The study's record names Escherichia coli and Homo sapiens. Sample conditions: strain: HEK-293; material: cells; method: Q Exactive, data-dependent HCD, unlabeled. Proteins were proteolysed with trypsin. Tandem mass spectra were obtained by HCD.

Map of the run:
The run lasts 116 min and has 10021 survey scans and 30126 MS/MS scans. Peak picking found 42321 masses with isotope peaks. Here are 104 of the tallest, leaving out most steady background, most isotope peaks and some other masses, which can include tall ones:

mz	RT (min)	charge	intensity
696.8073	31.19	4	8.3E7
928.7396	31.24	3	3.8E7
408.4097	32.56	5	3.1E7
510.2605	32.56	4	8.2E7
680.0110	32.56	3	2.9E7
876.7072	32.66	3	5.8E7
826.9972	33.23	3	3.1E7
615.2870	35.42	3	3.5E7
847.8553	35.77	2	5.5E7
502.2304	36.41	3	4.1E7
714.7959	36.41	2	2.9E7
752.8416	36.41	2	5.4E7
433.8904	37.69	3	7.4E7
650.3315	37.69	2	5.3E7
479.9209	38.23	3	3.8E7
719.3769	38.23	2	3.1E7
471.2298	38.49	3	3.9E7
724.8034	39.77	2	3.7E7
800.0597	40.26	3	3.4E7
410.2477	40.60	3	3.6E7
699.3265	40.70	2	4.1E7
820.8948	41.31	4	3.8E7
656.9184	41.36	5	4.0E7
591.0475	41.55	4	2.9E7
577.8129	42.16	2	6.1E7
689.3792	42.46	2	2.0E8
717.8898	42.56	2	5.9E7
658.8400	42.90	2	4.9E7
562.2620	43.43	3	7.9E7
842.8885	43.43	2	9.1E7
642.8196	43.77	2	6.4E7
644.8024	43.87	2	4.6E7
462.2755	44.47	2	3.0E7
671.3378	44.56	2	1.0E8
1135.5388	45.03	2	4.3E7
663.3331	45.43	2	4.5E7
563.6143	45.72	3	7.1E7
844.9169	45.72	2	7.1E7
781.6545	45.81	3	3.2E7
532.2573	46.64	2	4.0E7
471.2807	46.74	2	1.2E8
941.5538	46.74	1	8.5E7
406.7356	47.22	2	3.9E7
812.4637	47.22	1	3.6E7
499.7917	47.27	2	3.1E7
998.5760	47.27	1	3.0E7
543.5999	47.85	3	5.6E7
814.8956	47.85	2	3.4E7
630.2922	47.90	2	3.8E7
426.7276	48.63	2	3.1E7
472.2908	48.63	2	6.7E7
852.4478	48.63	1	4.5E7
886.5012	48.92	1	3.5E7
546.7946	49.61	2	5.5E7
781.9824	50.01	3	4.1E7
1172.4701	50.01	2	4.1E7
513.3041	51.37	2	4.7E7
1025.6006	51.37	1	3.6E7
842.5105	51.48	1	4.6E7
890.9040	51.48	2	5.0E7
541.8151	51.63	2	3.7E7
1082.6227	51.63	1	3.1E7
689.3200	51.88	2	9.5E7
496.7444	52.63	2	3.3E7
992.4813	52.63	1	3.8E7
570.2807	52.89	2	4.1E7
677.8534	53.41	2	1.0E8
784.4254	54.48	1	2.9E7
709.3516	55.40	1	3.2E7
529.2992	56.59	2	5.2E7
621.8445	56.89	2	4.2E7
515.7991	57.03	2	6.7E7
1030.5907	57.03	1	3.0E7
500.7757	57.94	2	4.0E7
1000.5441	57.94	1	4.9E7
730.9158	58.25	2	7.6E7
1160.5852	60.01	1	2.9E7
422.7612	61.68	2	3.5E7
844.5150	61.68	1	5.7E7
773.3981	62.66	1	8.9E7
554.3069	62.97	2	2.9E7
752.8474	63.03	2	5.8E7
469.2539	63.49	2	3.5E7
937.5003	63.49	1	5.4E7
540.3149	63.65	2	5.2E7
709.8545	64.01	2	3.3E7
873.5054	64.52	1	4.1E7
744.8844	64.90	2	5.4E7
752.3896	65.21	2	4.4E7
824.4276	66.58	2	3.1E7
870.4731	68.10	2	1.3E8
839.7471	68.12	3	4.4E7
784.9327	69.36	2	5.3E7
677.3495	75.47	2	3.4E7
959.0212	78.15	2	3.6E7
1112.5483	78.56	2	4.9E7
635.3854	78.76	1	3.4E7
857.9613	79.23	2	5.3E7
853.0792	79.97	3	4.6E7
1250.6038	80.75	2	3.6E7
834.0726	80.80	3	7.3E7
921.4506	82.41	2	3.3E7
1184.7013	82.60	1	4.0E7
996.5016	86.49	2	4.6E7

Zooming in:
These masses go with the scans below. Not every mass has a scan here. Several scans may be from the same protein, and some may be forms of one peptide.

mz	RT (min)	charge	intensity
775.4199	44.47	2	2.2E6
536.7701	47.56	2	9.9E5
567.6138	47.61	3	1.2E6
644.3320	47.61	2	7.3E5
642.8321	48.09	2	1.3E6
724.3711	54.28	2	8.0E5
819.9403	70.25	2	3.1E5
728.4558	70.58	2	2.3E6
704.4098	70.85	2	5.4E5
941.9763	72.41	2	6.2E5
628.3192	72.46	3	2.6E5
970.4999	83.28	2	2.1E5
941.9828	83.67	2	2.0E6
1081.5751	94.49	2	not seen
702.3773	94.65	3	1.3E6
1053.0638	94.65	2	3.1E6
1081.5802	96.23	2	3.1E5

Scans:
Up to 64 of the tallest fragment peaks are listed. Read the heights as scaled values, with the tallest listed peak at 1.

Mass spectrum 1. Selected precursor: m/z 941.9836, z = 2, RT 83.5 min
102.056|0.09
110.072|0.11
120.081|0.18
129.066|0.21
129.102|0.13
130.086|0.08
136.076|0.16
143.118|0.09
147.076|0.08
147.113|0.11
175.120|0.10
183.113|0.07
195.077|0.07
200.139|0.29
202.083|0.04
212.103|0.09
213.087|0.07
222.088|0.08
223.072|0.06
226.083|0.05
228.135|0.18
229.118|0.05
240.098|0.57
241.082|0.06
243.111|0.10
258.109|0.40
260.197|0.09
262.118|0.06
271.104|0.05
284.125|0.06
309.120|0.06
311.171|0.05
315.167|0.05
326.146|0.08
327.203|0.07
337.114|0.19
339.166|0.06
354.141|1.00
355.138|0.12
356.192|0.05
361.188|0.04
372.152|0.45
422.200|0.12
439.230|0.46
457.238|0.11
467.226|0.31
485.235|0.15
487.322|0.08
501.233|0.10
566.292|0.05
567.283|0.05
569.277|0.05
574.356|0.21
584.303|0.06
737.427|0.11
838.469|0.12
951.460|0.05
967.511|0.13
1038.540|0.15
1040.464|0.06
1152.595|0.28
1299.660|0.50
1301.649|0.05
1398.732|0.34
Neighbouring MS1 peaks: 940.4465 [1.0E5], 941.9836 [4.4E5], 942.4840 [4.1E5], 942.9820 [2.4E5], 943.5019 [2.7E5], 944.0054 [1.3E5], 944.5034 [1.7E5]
Sequence: EQNIVFNAETYSNLIK (99%)
Source protein: Leucine-rich PPR motif-containing protein, mitochondrial (LRPPRC, P42704, Homo sapiens)
Peak labels:
  102.056 a1
  120.081 Imm-F
  129.102 y1-H2O
  130.086 y1-NH3
  136.076 Imm-Y
  147.113 y1
  200.139 int. NI-CO
  202.083 int. SN
  228.135 int. NI
  240.098 b2-H2O
  241.082 b2-NH3
  243.111 int. QN
  258.109 b2
  260.197 y2
  262.118 int. FN
  315.167 int. SNL
  327.203 int. NIV
  354.141 b3-H2O
  356.192 int. QNI
  361.188 int. VFN
  372.152 b3
  457.238 a4
  467.226 b4-H2O
  485.235 b4
  487.322 y4
  566.292 b5-H2O
  567.283 b5-NH3
  574.356 y5
  584.303 b5
  737.427 y6
  838.469 y7
  967.511 y8
  1038.540 y9
  1152.595 y10
  1299.660 y11
  1398.732 y12

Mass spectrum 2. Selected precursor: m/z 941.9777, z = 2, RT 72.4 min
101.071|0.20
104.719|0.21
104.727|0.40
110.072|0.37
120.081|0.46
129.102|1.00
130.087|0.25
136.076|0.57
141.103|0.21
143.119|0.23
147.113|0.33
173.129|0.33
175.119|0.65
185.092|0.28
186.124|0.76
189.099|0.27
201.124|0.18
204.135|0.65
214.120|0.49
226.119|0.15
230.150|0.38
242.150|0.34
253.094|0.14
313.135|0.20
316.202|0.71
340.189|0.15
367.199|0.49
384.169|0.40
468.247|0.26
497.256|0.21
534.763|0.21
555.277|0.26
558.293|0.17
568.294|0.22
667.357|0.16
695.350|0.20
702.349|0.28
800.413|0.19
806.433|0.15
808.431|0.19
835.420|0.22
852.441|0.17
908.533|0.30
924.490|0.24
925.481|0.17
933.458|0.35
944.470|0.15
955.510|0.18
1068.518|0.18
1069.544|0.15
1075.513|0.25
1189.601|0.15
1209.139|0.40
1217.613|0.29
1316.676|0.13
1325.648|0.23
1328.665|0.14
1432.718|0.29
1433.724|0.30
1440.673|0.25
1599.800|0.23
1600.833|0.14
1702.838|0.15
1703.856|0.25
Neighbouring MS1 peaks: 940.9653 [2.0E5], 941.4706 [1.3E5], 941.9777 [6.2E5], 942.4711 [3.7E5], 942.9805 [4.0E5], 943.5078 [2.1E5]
Sequence: NVTKDHIMEIFSTYGK (99%)
Source protein: RNA-binding protein with serine-rich domain 1 (RNPS1, Q15287, Homo sapiens)
Peak labels:
  110.072 Imm-H
  120.081 Imm-F
  129.102 y1-H2O
  130.087 y1-NH3
  136.076 Imm-Y
  147.113 y1
  173.129 int. VT-CO
  186.124 a2
  201.124 int. VT
  204.135 y2
  214.120 b2
  230.150 int. TK
  253.094 int. DH
  367.199 y3
  468.247 y4
  534.763 b9(2+)
  555.277 y5
  558.293 b5
  667.357 a6
  695.350 b6
  702.349 y6
  808.431 b7
  835.420 y14(2+)
  933.458 parent-NH3(2+)
  944.470 y8
  1068.518 b9
  1075.513 y9
  1325.648 y11
  1328.665 b11
  1440.673 y12

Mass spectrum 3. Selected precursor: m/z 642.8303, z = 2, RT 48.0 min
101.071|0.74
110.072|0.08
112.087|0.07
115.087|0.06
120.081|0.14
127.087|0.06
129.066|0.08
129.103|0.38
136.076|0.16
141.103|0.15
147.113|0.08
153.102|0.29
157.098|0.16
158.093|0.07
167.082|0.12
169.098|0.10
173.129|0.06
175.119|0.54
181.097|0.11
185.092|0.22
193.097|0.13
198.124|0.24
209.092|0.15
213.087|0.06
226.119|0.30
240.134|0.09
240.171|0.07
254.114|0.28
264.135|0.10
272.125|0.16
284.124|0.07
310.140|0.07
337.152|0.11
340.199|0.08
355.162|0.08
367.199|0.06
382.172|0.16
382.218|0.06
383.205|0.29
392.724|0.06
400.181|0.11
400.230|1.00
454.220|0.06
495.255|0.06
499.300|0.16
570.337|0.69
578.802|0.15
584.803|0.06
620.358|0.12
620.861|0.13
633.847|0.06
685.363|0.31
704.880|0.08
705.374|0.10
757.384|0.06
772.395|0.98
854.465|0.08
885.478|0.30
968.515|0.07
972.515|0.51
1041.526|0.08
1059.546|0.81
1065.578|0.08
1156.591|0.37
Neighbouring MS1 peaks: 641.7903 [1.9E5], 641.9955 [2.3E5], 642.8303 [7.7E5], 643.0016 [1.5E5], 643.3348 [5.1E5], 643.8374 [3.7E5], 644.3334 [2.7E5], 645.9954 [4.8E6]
Sequence: [+57.0215]-APSSLSDAVPQR (85%)
Source protein: SURP and G-patch domain-containing protein 2 (SUGP2, Q8IX01, Homo sapiens)
Peak labels:
  101.071 a1
  112.087 Imm-R-NH3
  129.066 b1
  157.098 int. PS-CO
  158.093 y1-NH3
  167.082 int. PS-H2O
  175.119 y1
  185.092 int. PS
  198.124 a2
  226.119 b2
  254.114 int. PSS-H2O
  272.125 int. PSS
  382.172 b4-H2O
  382.218 y3-H2O
  383.205 y3-NH3
  400.181 b4
  400.230 y3
  495.255 b5-H2O
  499.300 y4
  570.337 y5
  578.802 y11(2+)
  685.363 y6
  772.395 y7
  885.478 y8
  972.515 y9
  1041.526 y10-H2O
  1059.546 y10
  1156.591 y11

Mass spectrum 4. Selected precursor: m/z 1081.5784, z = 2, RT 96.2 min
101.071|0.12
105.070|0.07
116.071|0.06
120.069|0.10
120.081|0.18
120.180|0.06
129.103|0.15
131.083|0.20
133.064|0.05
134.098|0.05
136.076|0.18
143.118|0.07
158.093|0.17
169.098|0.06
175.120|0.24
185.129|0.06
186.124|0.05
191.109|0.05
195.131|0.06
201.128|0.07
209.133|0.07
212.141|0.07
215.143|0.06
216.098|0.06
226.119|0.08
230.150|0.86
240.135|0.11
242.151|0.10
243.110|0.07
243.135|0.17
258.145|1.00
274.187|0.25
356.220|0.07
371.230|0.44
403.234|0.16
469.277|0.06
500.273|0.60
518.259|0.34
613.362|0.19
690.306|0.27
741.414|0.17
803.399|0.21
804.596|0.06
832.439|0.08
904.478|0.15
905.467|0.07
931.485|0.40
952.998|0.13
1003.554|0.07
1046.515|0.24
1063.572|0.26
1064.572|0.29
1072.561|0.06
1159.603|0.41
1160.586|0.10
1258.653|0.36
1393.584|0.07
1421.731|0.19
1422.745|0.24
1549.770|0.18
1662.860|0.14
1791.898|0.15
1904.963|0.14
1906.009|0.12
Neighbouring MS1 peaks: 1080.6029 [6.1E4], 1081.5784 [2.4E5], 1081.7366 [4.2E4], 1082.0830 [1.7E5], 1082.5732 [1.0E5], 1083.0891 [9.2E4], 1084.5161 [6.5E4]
Sequence: [+57.0215]-TVLELQYVLDKLGDDEVR (75%)
Source protein: Caprin-1 (CAPRIN1, Q14444, Homo sapiens), if the peptide is right
Peak labels:
  101.071 Imm-Q
  131.083 a1
  136.076 Imm-Y
  158.093 y1-NH3
  175.120 y1
  230.150 a2
  240.135 b2-H2O
  242.151 int. LQ
  243.135 int. LE
  258.145 b2
  274.187 y2
  356.220 int. LEL
  371.230 b3
  403.234 y3
  500.273 b4
  518.259 y4
  613.362 b5
  690.306 y6
  741.414 b6
  803.399 y7
  904.478 b7
  931.485 y8
  952.998 y16(2+)
  1003.554 b8
  1046.515 y9
  1072.561 parent-H2O(2+)
  1159.603 y10
  1258.653 y11
  1421.731 y12
  1422.745 y12+i
  1549.770 y13
  1662.860 y14
  1791.898 y15
  1904.963 y16

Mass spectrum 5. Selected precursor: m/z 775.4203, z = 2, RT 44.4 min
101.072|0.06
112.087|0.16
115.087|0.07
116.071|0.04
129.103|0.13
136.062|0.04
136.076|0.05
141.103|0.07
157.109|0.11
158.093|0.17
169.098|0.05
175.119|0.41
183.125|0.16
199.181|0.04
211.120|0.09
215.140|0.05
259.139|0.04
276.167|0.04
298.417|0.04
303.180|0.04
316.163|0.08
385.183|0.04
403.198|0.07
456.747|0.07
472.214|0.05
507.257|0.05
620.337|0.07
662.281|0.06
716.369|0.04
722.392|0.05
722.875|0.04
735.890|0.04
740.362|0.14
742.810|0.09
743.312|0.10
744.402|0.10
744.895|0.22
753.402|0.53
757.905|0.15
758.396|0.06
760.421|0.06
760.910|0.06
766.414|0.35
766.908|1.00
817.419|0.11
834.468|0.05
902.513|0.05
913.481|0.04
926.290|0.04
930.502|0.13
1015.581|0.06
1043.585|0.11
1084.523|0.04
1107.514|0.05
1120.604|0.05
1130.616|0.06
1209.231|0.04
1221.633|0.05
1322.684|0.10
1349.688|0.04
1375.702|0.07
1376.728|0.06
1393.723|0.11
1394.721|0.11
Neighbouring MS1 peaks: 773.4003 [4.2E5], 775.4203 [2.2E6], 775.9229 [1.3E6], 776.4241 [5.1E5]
Sequence: RATTGTQTLLSSGTR (99%)
Source protein: SURP and G-patch domain-containing protein 2 (SUGP2, Q8IX01, Homo sapiens)
Peak labels:
  101.072 Imm-Q
  112.087 Imm-R-NH3
  157.109 y1-H2O
  158.093 y1-NH3
  175.119 y1
  211.120 b2-NH3
  215.140 int. TL
  259.139 y2-NH3
  276.167 y2
  316.163 y3-NH3
  403.198 y4-NH3
  456.747 b9-H2O(2+)
  507.257 y5
  620.337 y6
  716.369 b7
  766.414 parent-H2O(2+)
  766.908 parent-NH3(2+)
  817.419 b8
  834.468 y8
  913.481 b9-NH3
  930.502 b9
  1043.585 b10
  1120.604 y11
  1130.616 b11
  1221.633 y12
  1322.684 y13
  1393.723 y14
  1394.721 y14+i

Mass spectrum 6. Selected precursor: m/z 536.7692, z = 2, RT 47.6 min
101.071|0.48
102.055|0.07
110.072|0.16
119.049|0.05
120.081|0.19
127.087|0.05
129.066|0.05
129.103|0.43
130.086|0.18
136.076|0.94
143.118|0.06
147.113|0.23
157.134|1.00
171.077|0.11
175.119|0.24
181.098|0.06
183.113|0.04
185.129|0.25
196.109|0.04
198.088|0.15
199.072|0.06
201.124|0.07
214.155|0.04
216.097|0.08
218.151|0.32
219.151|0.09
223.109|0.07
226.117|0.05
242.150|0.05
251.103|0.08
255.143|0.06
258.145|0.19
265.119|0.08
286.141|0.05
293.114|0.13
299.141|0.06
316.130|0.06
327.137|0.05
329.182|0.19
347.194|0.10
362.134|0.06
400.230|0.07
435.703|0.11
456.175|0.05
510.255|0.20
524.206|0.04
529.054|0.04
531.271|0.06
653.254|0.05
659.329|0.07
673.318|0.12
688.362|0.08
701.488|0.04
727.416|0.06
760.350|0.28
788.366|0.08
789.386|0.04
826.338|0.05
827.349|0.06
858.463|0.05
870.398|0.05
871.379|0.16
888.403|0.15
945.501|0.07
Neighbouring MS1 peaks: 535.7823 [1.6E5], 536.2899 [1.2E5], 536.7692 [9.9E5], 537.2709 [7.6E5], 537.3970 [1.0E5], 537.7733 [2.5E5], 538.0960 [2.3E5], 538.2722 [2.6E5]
Sequence: ALQSYYEAK (99%)
Source protein: U3 small nucleolar RNA-associated protein 14 homolog A (UTP14A, Q9BVJ6, Homo sapiens) (or a close relative)
Peak labels:
  101.071 Imm-Q
  102.055 Imm-E
  129.103 y1-H2O
  130.086 y1-NH3
  136.076 Imm-Y
  147.113 y1
  157.134 a2
  185.129 b2
  198.088 int. QS-H2O
  201.124 y2-NH3
  214.155 int. LQ-CO
  216.097 int. QS
  218.151 y2
  223.109 int. SY-CO
  242.150 int. LQ
  251.103 int. SY
  265.119 int. YE-CO
  293.114 int. YE
  329.182 y3-H2O
  347.194 y3
  435.703 y7-H2O(2+)
  456.175 int. YYE
  510.255 y4
  673.318 y5
  760.350 y6
  870.398 y7-H2O
  871.379 y7-NH3
  888.403 y7

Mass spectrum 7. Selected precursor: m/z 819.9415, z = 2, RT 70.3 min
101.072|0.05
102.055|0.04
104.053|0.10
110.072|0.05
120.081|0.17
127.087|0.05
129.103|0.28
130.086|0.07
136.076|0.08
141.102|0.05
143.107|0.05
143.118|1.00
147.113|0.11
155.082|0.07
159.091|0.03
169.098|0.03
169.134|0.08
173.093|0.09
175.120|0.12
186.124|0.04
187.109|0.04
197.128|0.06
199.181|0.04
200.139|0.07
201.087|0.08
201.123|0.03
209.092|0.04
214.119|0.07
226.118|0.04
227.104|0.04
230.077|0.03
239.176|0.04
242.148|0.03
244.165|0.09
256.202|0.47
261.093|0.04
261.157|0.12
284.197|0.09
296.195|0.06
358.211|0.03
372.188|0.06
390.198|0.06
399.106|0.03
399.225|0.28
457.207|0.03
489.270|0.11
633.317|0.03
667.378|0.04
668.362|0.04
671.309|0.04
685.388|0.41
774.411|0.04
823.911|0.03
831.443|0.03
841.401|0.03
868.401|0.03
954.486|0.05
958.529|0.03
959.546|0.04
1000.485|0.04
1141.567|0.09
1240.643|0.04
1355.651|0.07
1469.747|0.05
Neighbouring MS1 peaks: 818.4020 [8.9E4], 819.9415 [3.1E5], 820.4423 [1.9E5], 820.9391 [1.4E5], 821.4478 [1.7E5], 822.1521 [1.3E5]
Sequence: [+57.0215]-ILDVNDNIPVVENK (75%)
Source protein: Desmoglein-2 (DSG2, Q14126, Homo sapiens), if the peptide is right
Peak labels:
  102.055 Imm-E
  129.103 y1-H2O
  130.086 y1-NH3
  143.118 a1
  147.113 y1
  169.134 int. PV-CO
  186.124 int. VN-CO
  197.128 int. PV
  214.119 int. VN
  230.077 int. ND
  256.202 a2
  261.157 y2
  284.197 b2
  296.195 int. PVV
  372.188 y3-H2O
  390.198 y3
  399.225 b3
  457.207 int. NDNI
  489.270 y4
  667.378 y6-H2O
  668.362 y6-NH3
  685.388 y6
  841.401 b7
  954.486 b8
  1141.567 y10
  1240.643 y11

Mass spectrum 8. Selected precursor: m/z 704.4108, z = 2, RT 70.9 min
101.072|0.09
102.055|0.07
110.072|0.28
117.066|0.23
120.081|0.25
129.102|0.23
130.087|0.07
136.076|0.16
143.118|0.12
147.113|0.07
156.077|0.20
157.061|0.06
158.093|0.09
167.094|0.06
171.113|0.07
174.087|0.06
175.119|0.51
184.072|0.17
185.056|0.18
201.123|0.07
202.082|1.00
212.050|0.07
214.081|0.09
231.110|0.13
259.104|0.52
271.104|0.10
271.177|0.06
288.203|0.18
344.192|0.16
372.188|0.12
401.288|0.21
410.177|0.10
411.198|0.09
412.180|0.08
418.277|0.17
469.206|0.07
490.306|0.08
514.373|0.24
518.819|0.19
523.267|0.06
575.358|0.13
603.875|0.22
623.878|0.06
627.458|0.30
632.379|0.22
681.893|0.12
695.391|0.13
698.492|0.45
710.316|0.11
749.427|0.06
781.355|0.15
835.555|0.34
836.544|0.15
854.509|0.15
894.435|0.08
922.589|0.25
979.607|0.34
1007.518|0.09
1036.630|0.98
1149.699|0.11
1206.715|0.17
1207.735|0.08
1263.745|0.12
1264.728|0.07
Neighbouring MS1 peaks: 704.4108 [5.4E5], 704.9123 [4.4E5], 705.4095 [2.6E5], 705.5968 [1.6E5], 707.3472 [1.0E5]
Sequence: [+57.0215]-SGGLGGSHALLLLR (85%)
Source protein: Leucine-rich PPR motif-containing protein, mitochondrial (LRPPRC, P42704, Homo sapiens)
Peak labels:
  110.072 Imm-H
  117.066 a1
  143.118 int. GL-CO
  158.093 y1-NH3
  171.113 int. GL
  174.087 a2
  175.119 y1
  184.072 b2-H2O
  202.082 b2
  231.110 a3
  259.104 b3
  271.177 y2-NH3
  288.203 y2
  344.192 a4
  372.188 b4
  401.288 y3
  411.198 b5-H2O
  418.277 y7(2+)
  490.306 y9(2+)
  514.373 y4
  518.819 y10(2+)
  575.358 y11(2+)
  603.875 y12(2+)
  623.878 y13-NH3(2+)
  627.458 y5
  632.379 y13(2+)
  695.391 parent-H2O(2+)
  698.492 y6
  710.316 b8
  781.355 b9
  835.555 y7
  894.435 b10
  922.589 y8
  979.607 y9
  1007.518 b11
  1036.630 y10
  1149.699 y11
  1206.715 y12
  1263.745 y13

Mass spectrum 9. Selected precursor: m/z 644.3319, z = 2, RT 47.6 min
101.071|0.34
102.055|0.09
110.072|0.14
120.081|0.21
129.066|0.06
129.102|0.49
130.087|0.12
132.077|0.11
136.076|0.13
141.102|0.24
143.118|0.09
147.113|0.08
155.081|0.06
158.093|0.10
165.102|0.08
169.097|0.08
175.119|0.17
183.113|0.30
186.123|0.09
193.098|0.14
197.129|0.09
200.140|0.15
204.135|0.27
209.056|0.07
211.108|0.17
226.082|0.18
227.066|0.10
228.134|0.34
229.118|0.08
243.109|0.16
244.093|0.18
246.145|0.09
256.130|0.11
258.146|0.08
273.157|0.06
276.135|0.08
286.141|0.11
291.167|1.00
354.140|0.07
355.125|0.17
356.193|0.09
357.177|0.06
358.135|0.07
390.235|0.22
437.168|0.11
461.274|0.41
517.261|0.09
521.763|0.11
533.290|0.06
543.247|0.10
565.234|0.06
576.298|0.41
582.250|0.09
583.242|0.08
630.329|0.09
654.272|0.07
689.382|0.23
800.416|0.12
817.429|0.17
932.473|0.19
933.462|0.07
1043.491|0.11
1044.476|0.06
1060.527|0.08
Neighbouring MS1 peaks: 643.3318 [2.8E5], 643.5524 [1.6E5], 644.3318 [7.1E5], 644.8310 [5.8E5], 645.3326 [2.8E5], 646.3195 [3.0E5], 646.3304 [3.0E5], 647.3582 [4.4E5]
Sequence: unassigned

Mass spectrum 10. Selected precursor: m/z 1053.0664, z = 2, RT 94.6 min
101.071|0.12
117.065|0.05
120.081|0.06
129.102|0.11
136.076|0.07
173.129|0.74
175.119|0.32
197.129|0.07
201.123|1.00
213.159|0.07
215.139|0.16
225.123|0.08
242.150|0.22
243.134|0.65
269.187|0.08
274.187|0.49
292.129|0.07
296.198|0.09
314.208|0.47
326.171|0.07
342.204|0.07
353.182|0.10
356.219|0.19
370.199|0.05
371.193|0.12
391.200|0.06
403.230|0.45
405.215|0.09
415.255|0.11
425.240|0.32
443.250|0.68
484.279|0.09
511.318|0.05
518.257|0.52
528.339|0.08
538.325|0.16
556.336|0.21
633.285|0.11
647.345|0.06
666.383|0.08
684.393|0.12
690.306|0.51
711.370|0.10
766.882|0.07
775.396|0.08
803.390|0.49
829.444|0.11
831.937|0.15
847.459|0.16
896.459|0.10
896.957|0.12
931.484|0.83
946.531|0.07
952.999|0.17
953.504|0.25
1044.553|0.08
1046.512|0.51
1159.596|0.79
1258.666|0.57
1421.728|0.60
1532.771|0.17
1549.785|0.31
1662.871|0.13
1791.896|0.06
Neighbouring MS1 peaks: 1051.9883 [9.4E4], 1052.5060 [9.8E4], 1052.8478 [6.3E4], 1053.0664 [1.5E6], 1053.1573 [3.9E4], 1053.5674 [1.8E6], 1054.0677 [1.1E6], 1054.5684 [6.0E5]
Sequence: TVLELQYVLDKLGDDEVR (99%)
Source protein: Caprin-1 (CAPRIN1, Q14444, Homo sapiens)
Peak labels:
  101.071 Imm-Q
  136.076 Imm-Y
  173.129 a2
  175.119 y1
  201.123 b2
  213.159 int. VL
  215.139 int. LE-CO
  225.123 int. LE-H2O
  242.150 int. LQ
  243.134 int. LE
  274.187 y2
  292.129 int. QY
  296.198 b3-H2O
  314.208 b3
  342.204 int. VLE
  353.182 int. ELQ-H2O
  356.219 int. LEL
  371.193 int. ELQ
  391.200 int. QYV
  403.230 y3
  405.215 int. LQY
  415.255 a4
  425.240 b4-H2O
  443.250 b4
  484.279 int. LELQ
  518.257 y4
  528.339 a5
  538.325 b5-H2O
  556.336 b5
  633.285 y5
  666.383 b6-H2O
  684.393 b6
  690.306 y6
  711.370 y12(2+)
  766.882 y13-NH3(2+)
  775.396 y13(2+)
  803.390 y7
  829.444 b7-H2O
  831.937 y14(2+)
  847.459 b7
  896.459 y15(2+)
  896.957 y15(2+)+i
  931.484 y8
  946.531 b8
  952.999 y16(2+)
  953.504 y16(2+)+i
  1044.553 parent-NH3(2+)
  1046.512 y9
  1159.596 y10
  1258.666 y11
  1421.728 y12
  1532.771 y13-NH3
  1549.785 y13
  1662.871 y14

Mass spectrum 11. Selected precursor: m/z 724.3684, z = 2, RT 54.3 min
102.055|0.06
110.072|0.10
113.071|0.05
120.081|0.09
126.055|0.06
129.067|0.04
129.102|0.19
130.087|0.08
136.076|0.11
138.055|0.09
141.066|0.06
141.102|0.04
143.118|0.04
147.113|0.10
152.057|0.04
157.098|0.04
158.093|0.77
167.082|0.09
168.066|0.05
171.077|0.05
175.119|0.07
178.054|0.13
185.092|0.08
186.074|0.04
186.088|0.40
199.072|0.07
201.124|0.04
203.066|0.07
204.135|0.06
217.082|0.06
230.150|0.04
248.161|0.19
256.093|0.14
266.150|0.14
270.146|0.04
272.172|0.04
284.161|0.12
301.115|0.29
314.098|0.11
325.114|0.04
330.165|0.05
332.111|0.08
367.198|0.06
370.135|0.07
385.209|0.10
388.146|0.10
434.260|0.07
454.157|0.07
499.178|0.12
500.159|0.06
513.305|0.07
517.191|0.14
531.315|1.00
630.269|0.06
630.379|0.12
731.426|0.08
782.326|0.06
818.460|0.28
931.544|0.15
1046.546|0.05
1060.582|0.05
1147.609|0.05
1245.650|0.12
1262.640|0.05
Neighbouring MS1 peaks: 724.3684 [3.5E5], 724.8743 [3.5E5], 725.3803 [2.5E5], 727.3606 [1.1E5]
Sequence: [+57.0215]-GADSELSTVPSVTK (70%)
Source protein: 28S rRNA (cytosine(4447)-C(5))-methyltransferase (NOP2, P46087, Homo sapiens), if the peptide is right
Peak labels:
  102.055 Imm-E
  129.102 y1-H2O
  130.087 y1-NH3
  147.113 y1
  157.098 int. PS-CO
  158.093 a2
  167.082 int. PS-H2O
  185.092 int. PS
  186.088 b2
  199.072 int. SE-H2O
  201.124 int. LS
  203.066 int. DS
  217.082 int. SE
  230.150 y2-H2O
  248.161 y2
  266.150 int. VPS-H2O
  284.161 int. VPS
  301.115 b3
  314.098 int. DSE-H2O
  330.165 int. SEL
  332.111 int. DSE
  370.135 b4-H2O
  385.209 int. STVP
  388.146 b4
  434.260 y4
  499.178 b5-H2O
  513.305 y5-H2O
  517.191 b5
  531.315 y5
  630.269 b6
  630.379 y6
  731.426 y7
  818.460 y8
  931.544 y9
  1060.582 y10
  1147.609 y11
  1262.640 y12

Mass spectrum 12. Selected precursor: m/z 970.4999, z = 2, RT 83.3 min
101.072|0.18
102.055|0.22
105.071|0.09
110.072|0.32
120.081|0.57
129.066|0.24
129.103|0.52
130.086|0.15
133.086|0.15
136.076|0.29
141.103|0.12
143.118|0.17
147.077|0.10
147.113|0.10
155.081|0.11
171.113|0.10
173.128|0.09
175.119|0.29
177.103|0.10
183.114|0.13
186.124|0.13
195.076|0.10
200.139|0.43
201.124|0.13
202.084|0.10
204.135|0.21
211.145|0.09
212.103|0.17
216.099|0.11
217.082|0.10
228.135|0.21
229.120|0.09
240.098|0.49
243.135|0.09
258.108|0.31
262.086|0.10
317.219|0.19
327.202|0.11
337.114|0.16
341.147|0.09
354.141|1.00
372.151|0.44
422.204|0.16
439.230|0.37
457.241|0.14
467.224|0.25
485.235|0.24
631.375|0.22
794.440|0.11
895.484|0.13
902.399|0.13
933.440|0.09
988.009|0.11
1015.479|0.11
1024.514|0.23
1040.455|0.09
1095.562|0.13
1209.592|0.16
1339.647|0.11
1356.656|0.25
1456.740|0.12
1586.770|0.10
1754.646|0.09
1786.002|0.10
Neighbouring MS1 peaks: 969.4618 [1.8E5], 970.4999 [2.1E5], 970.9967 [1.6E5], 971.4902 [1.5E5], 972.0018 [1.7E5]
Sequence: unidentified

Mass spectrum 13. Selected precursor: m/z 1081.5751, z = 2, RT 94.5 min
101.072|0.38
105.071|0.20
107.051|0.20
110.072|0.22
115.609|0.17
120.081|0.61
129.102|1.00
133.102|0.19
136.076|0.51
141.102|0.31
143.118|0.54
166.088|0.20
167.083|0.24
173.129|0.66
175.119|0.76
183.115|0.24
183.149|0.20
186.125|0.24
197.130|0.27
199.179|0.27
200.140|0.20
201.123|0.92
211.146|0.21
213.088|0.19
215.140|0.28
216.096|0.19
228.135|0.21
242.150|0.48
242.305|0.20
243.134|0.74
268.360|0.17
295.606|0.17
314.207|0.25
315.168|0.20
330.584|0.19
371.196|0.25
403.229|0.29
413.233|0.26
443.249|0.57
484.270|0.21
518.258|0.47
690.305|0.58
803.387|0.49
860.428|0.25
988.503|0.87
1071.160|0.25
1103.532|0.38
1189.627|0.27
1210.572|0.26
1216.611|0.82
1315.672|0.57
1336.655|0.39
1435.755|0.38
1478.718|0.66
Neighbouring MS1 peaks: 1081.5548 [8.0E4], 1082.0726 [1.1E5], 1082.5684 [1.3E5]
Against scan 10, this peptide measures about 57.02 Da heavier. The peaks in common include that scan's b2, b3, b4, y1, y3, y4, y6 and y7. Moved by the same mass: that scan's y8 to 988.503, y9 to 1103.532, y10 to 1216.611, y11 to 1315.672.
Sequence: TVLELQYVLDK[+57.0215]LGDDEVR (75%)
Source protein: Caprin-1 (CAPRIN1, Q14444, Homo sapiens), if the peptide is right
Peak labels:
  101.072 Imm-Q
  136.076 Imm-Y
  173.129 a2
  175.119 y1
  183.115 b2-H2O
  201.123 b2
  215.140 int. LE-CO
  242.150 int. LQ
  243.134 int. LE
  314.207 b3
  403.229 y3
  443.249 b4
  518.258 y4
  690.305 y6
  803.387 y7
  988.503 y8
  1103.532 y9
  1216.611 y10
  1315.672 y11

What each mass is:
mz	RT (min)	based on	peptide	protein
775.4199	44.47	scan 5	RATTGTQTLLSSGTR	SUGP2
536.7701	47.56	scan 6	ALQSYYEAK	UTP14A (or a close relative)
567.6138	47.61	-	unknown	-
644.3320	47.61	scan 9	unknown	-
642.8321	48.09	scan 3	[+57.0215]-APSSLSDAVPQR	SUGP2
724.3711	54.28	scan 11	[+57.0215]-GADSELSTVPSVTK (uncertain)	NOP2, if the peptide is right
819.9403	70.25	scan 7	[+57.0215]-ILDVNDNIPVVENK (uncertain)	DSG2, if the peptide is right
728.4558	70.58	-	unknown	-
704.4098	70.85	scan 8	[+57.0215]-SGGLGGSHALLLLR	LRPPRC
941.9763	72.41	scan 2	NVTKDHIMEIFSTYGK	RNPS1
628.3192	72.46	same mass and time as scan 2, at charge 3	NVTKDHIMEIFSTYGK	RNPS1
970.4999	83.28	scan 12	unknown	-
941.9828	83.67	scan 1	EQNIVFNAETYSNLIK	LRPPRC
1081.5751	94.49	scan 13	TVLELQYVLDK[+57.0215]LGDDEVR (uncertain)	CAPRIN1, if the peptide is right
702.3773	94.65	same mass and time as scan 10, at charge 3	TVLELQYVLDKLGDDEVR	CAPRIN1
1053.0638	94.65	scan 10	TVLELQYVLDKLGDDEVR	CAPRIN1
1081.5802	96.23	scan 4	[+57.0215]-TVLELQYVLDKLGDDEVR (uncertain)	CAPRIN1, if the peptide is right

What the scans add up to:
- Scans 1 and 8: 2 peptides of Leucine-rich PPR motif-containing protein, mitochondrial (LRPPRC, P42704, Homo sapiens). These scans cover residues 115-128 and 1060-1075 of its 1394 residues.
- Scans 3 and 5: 2 peptides of SURP and G-patch domain-containing protein 2 (SUGP2, Q8IX01, Homo sapiens). These scans cover residues 570-581 and 695-709 of its 1082 residues.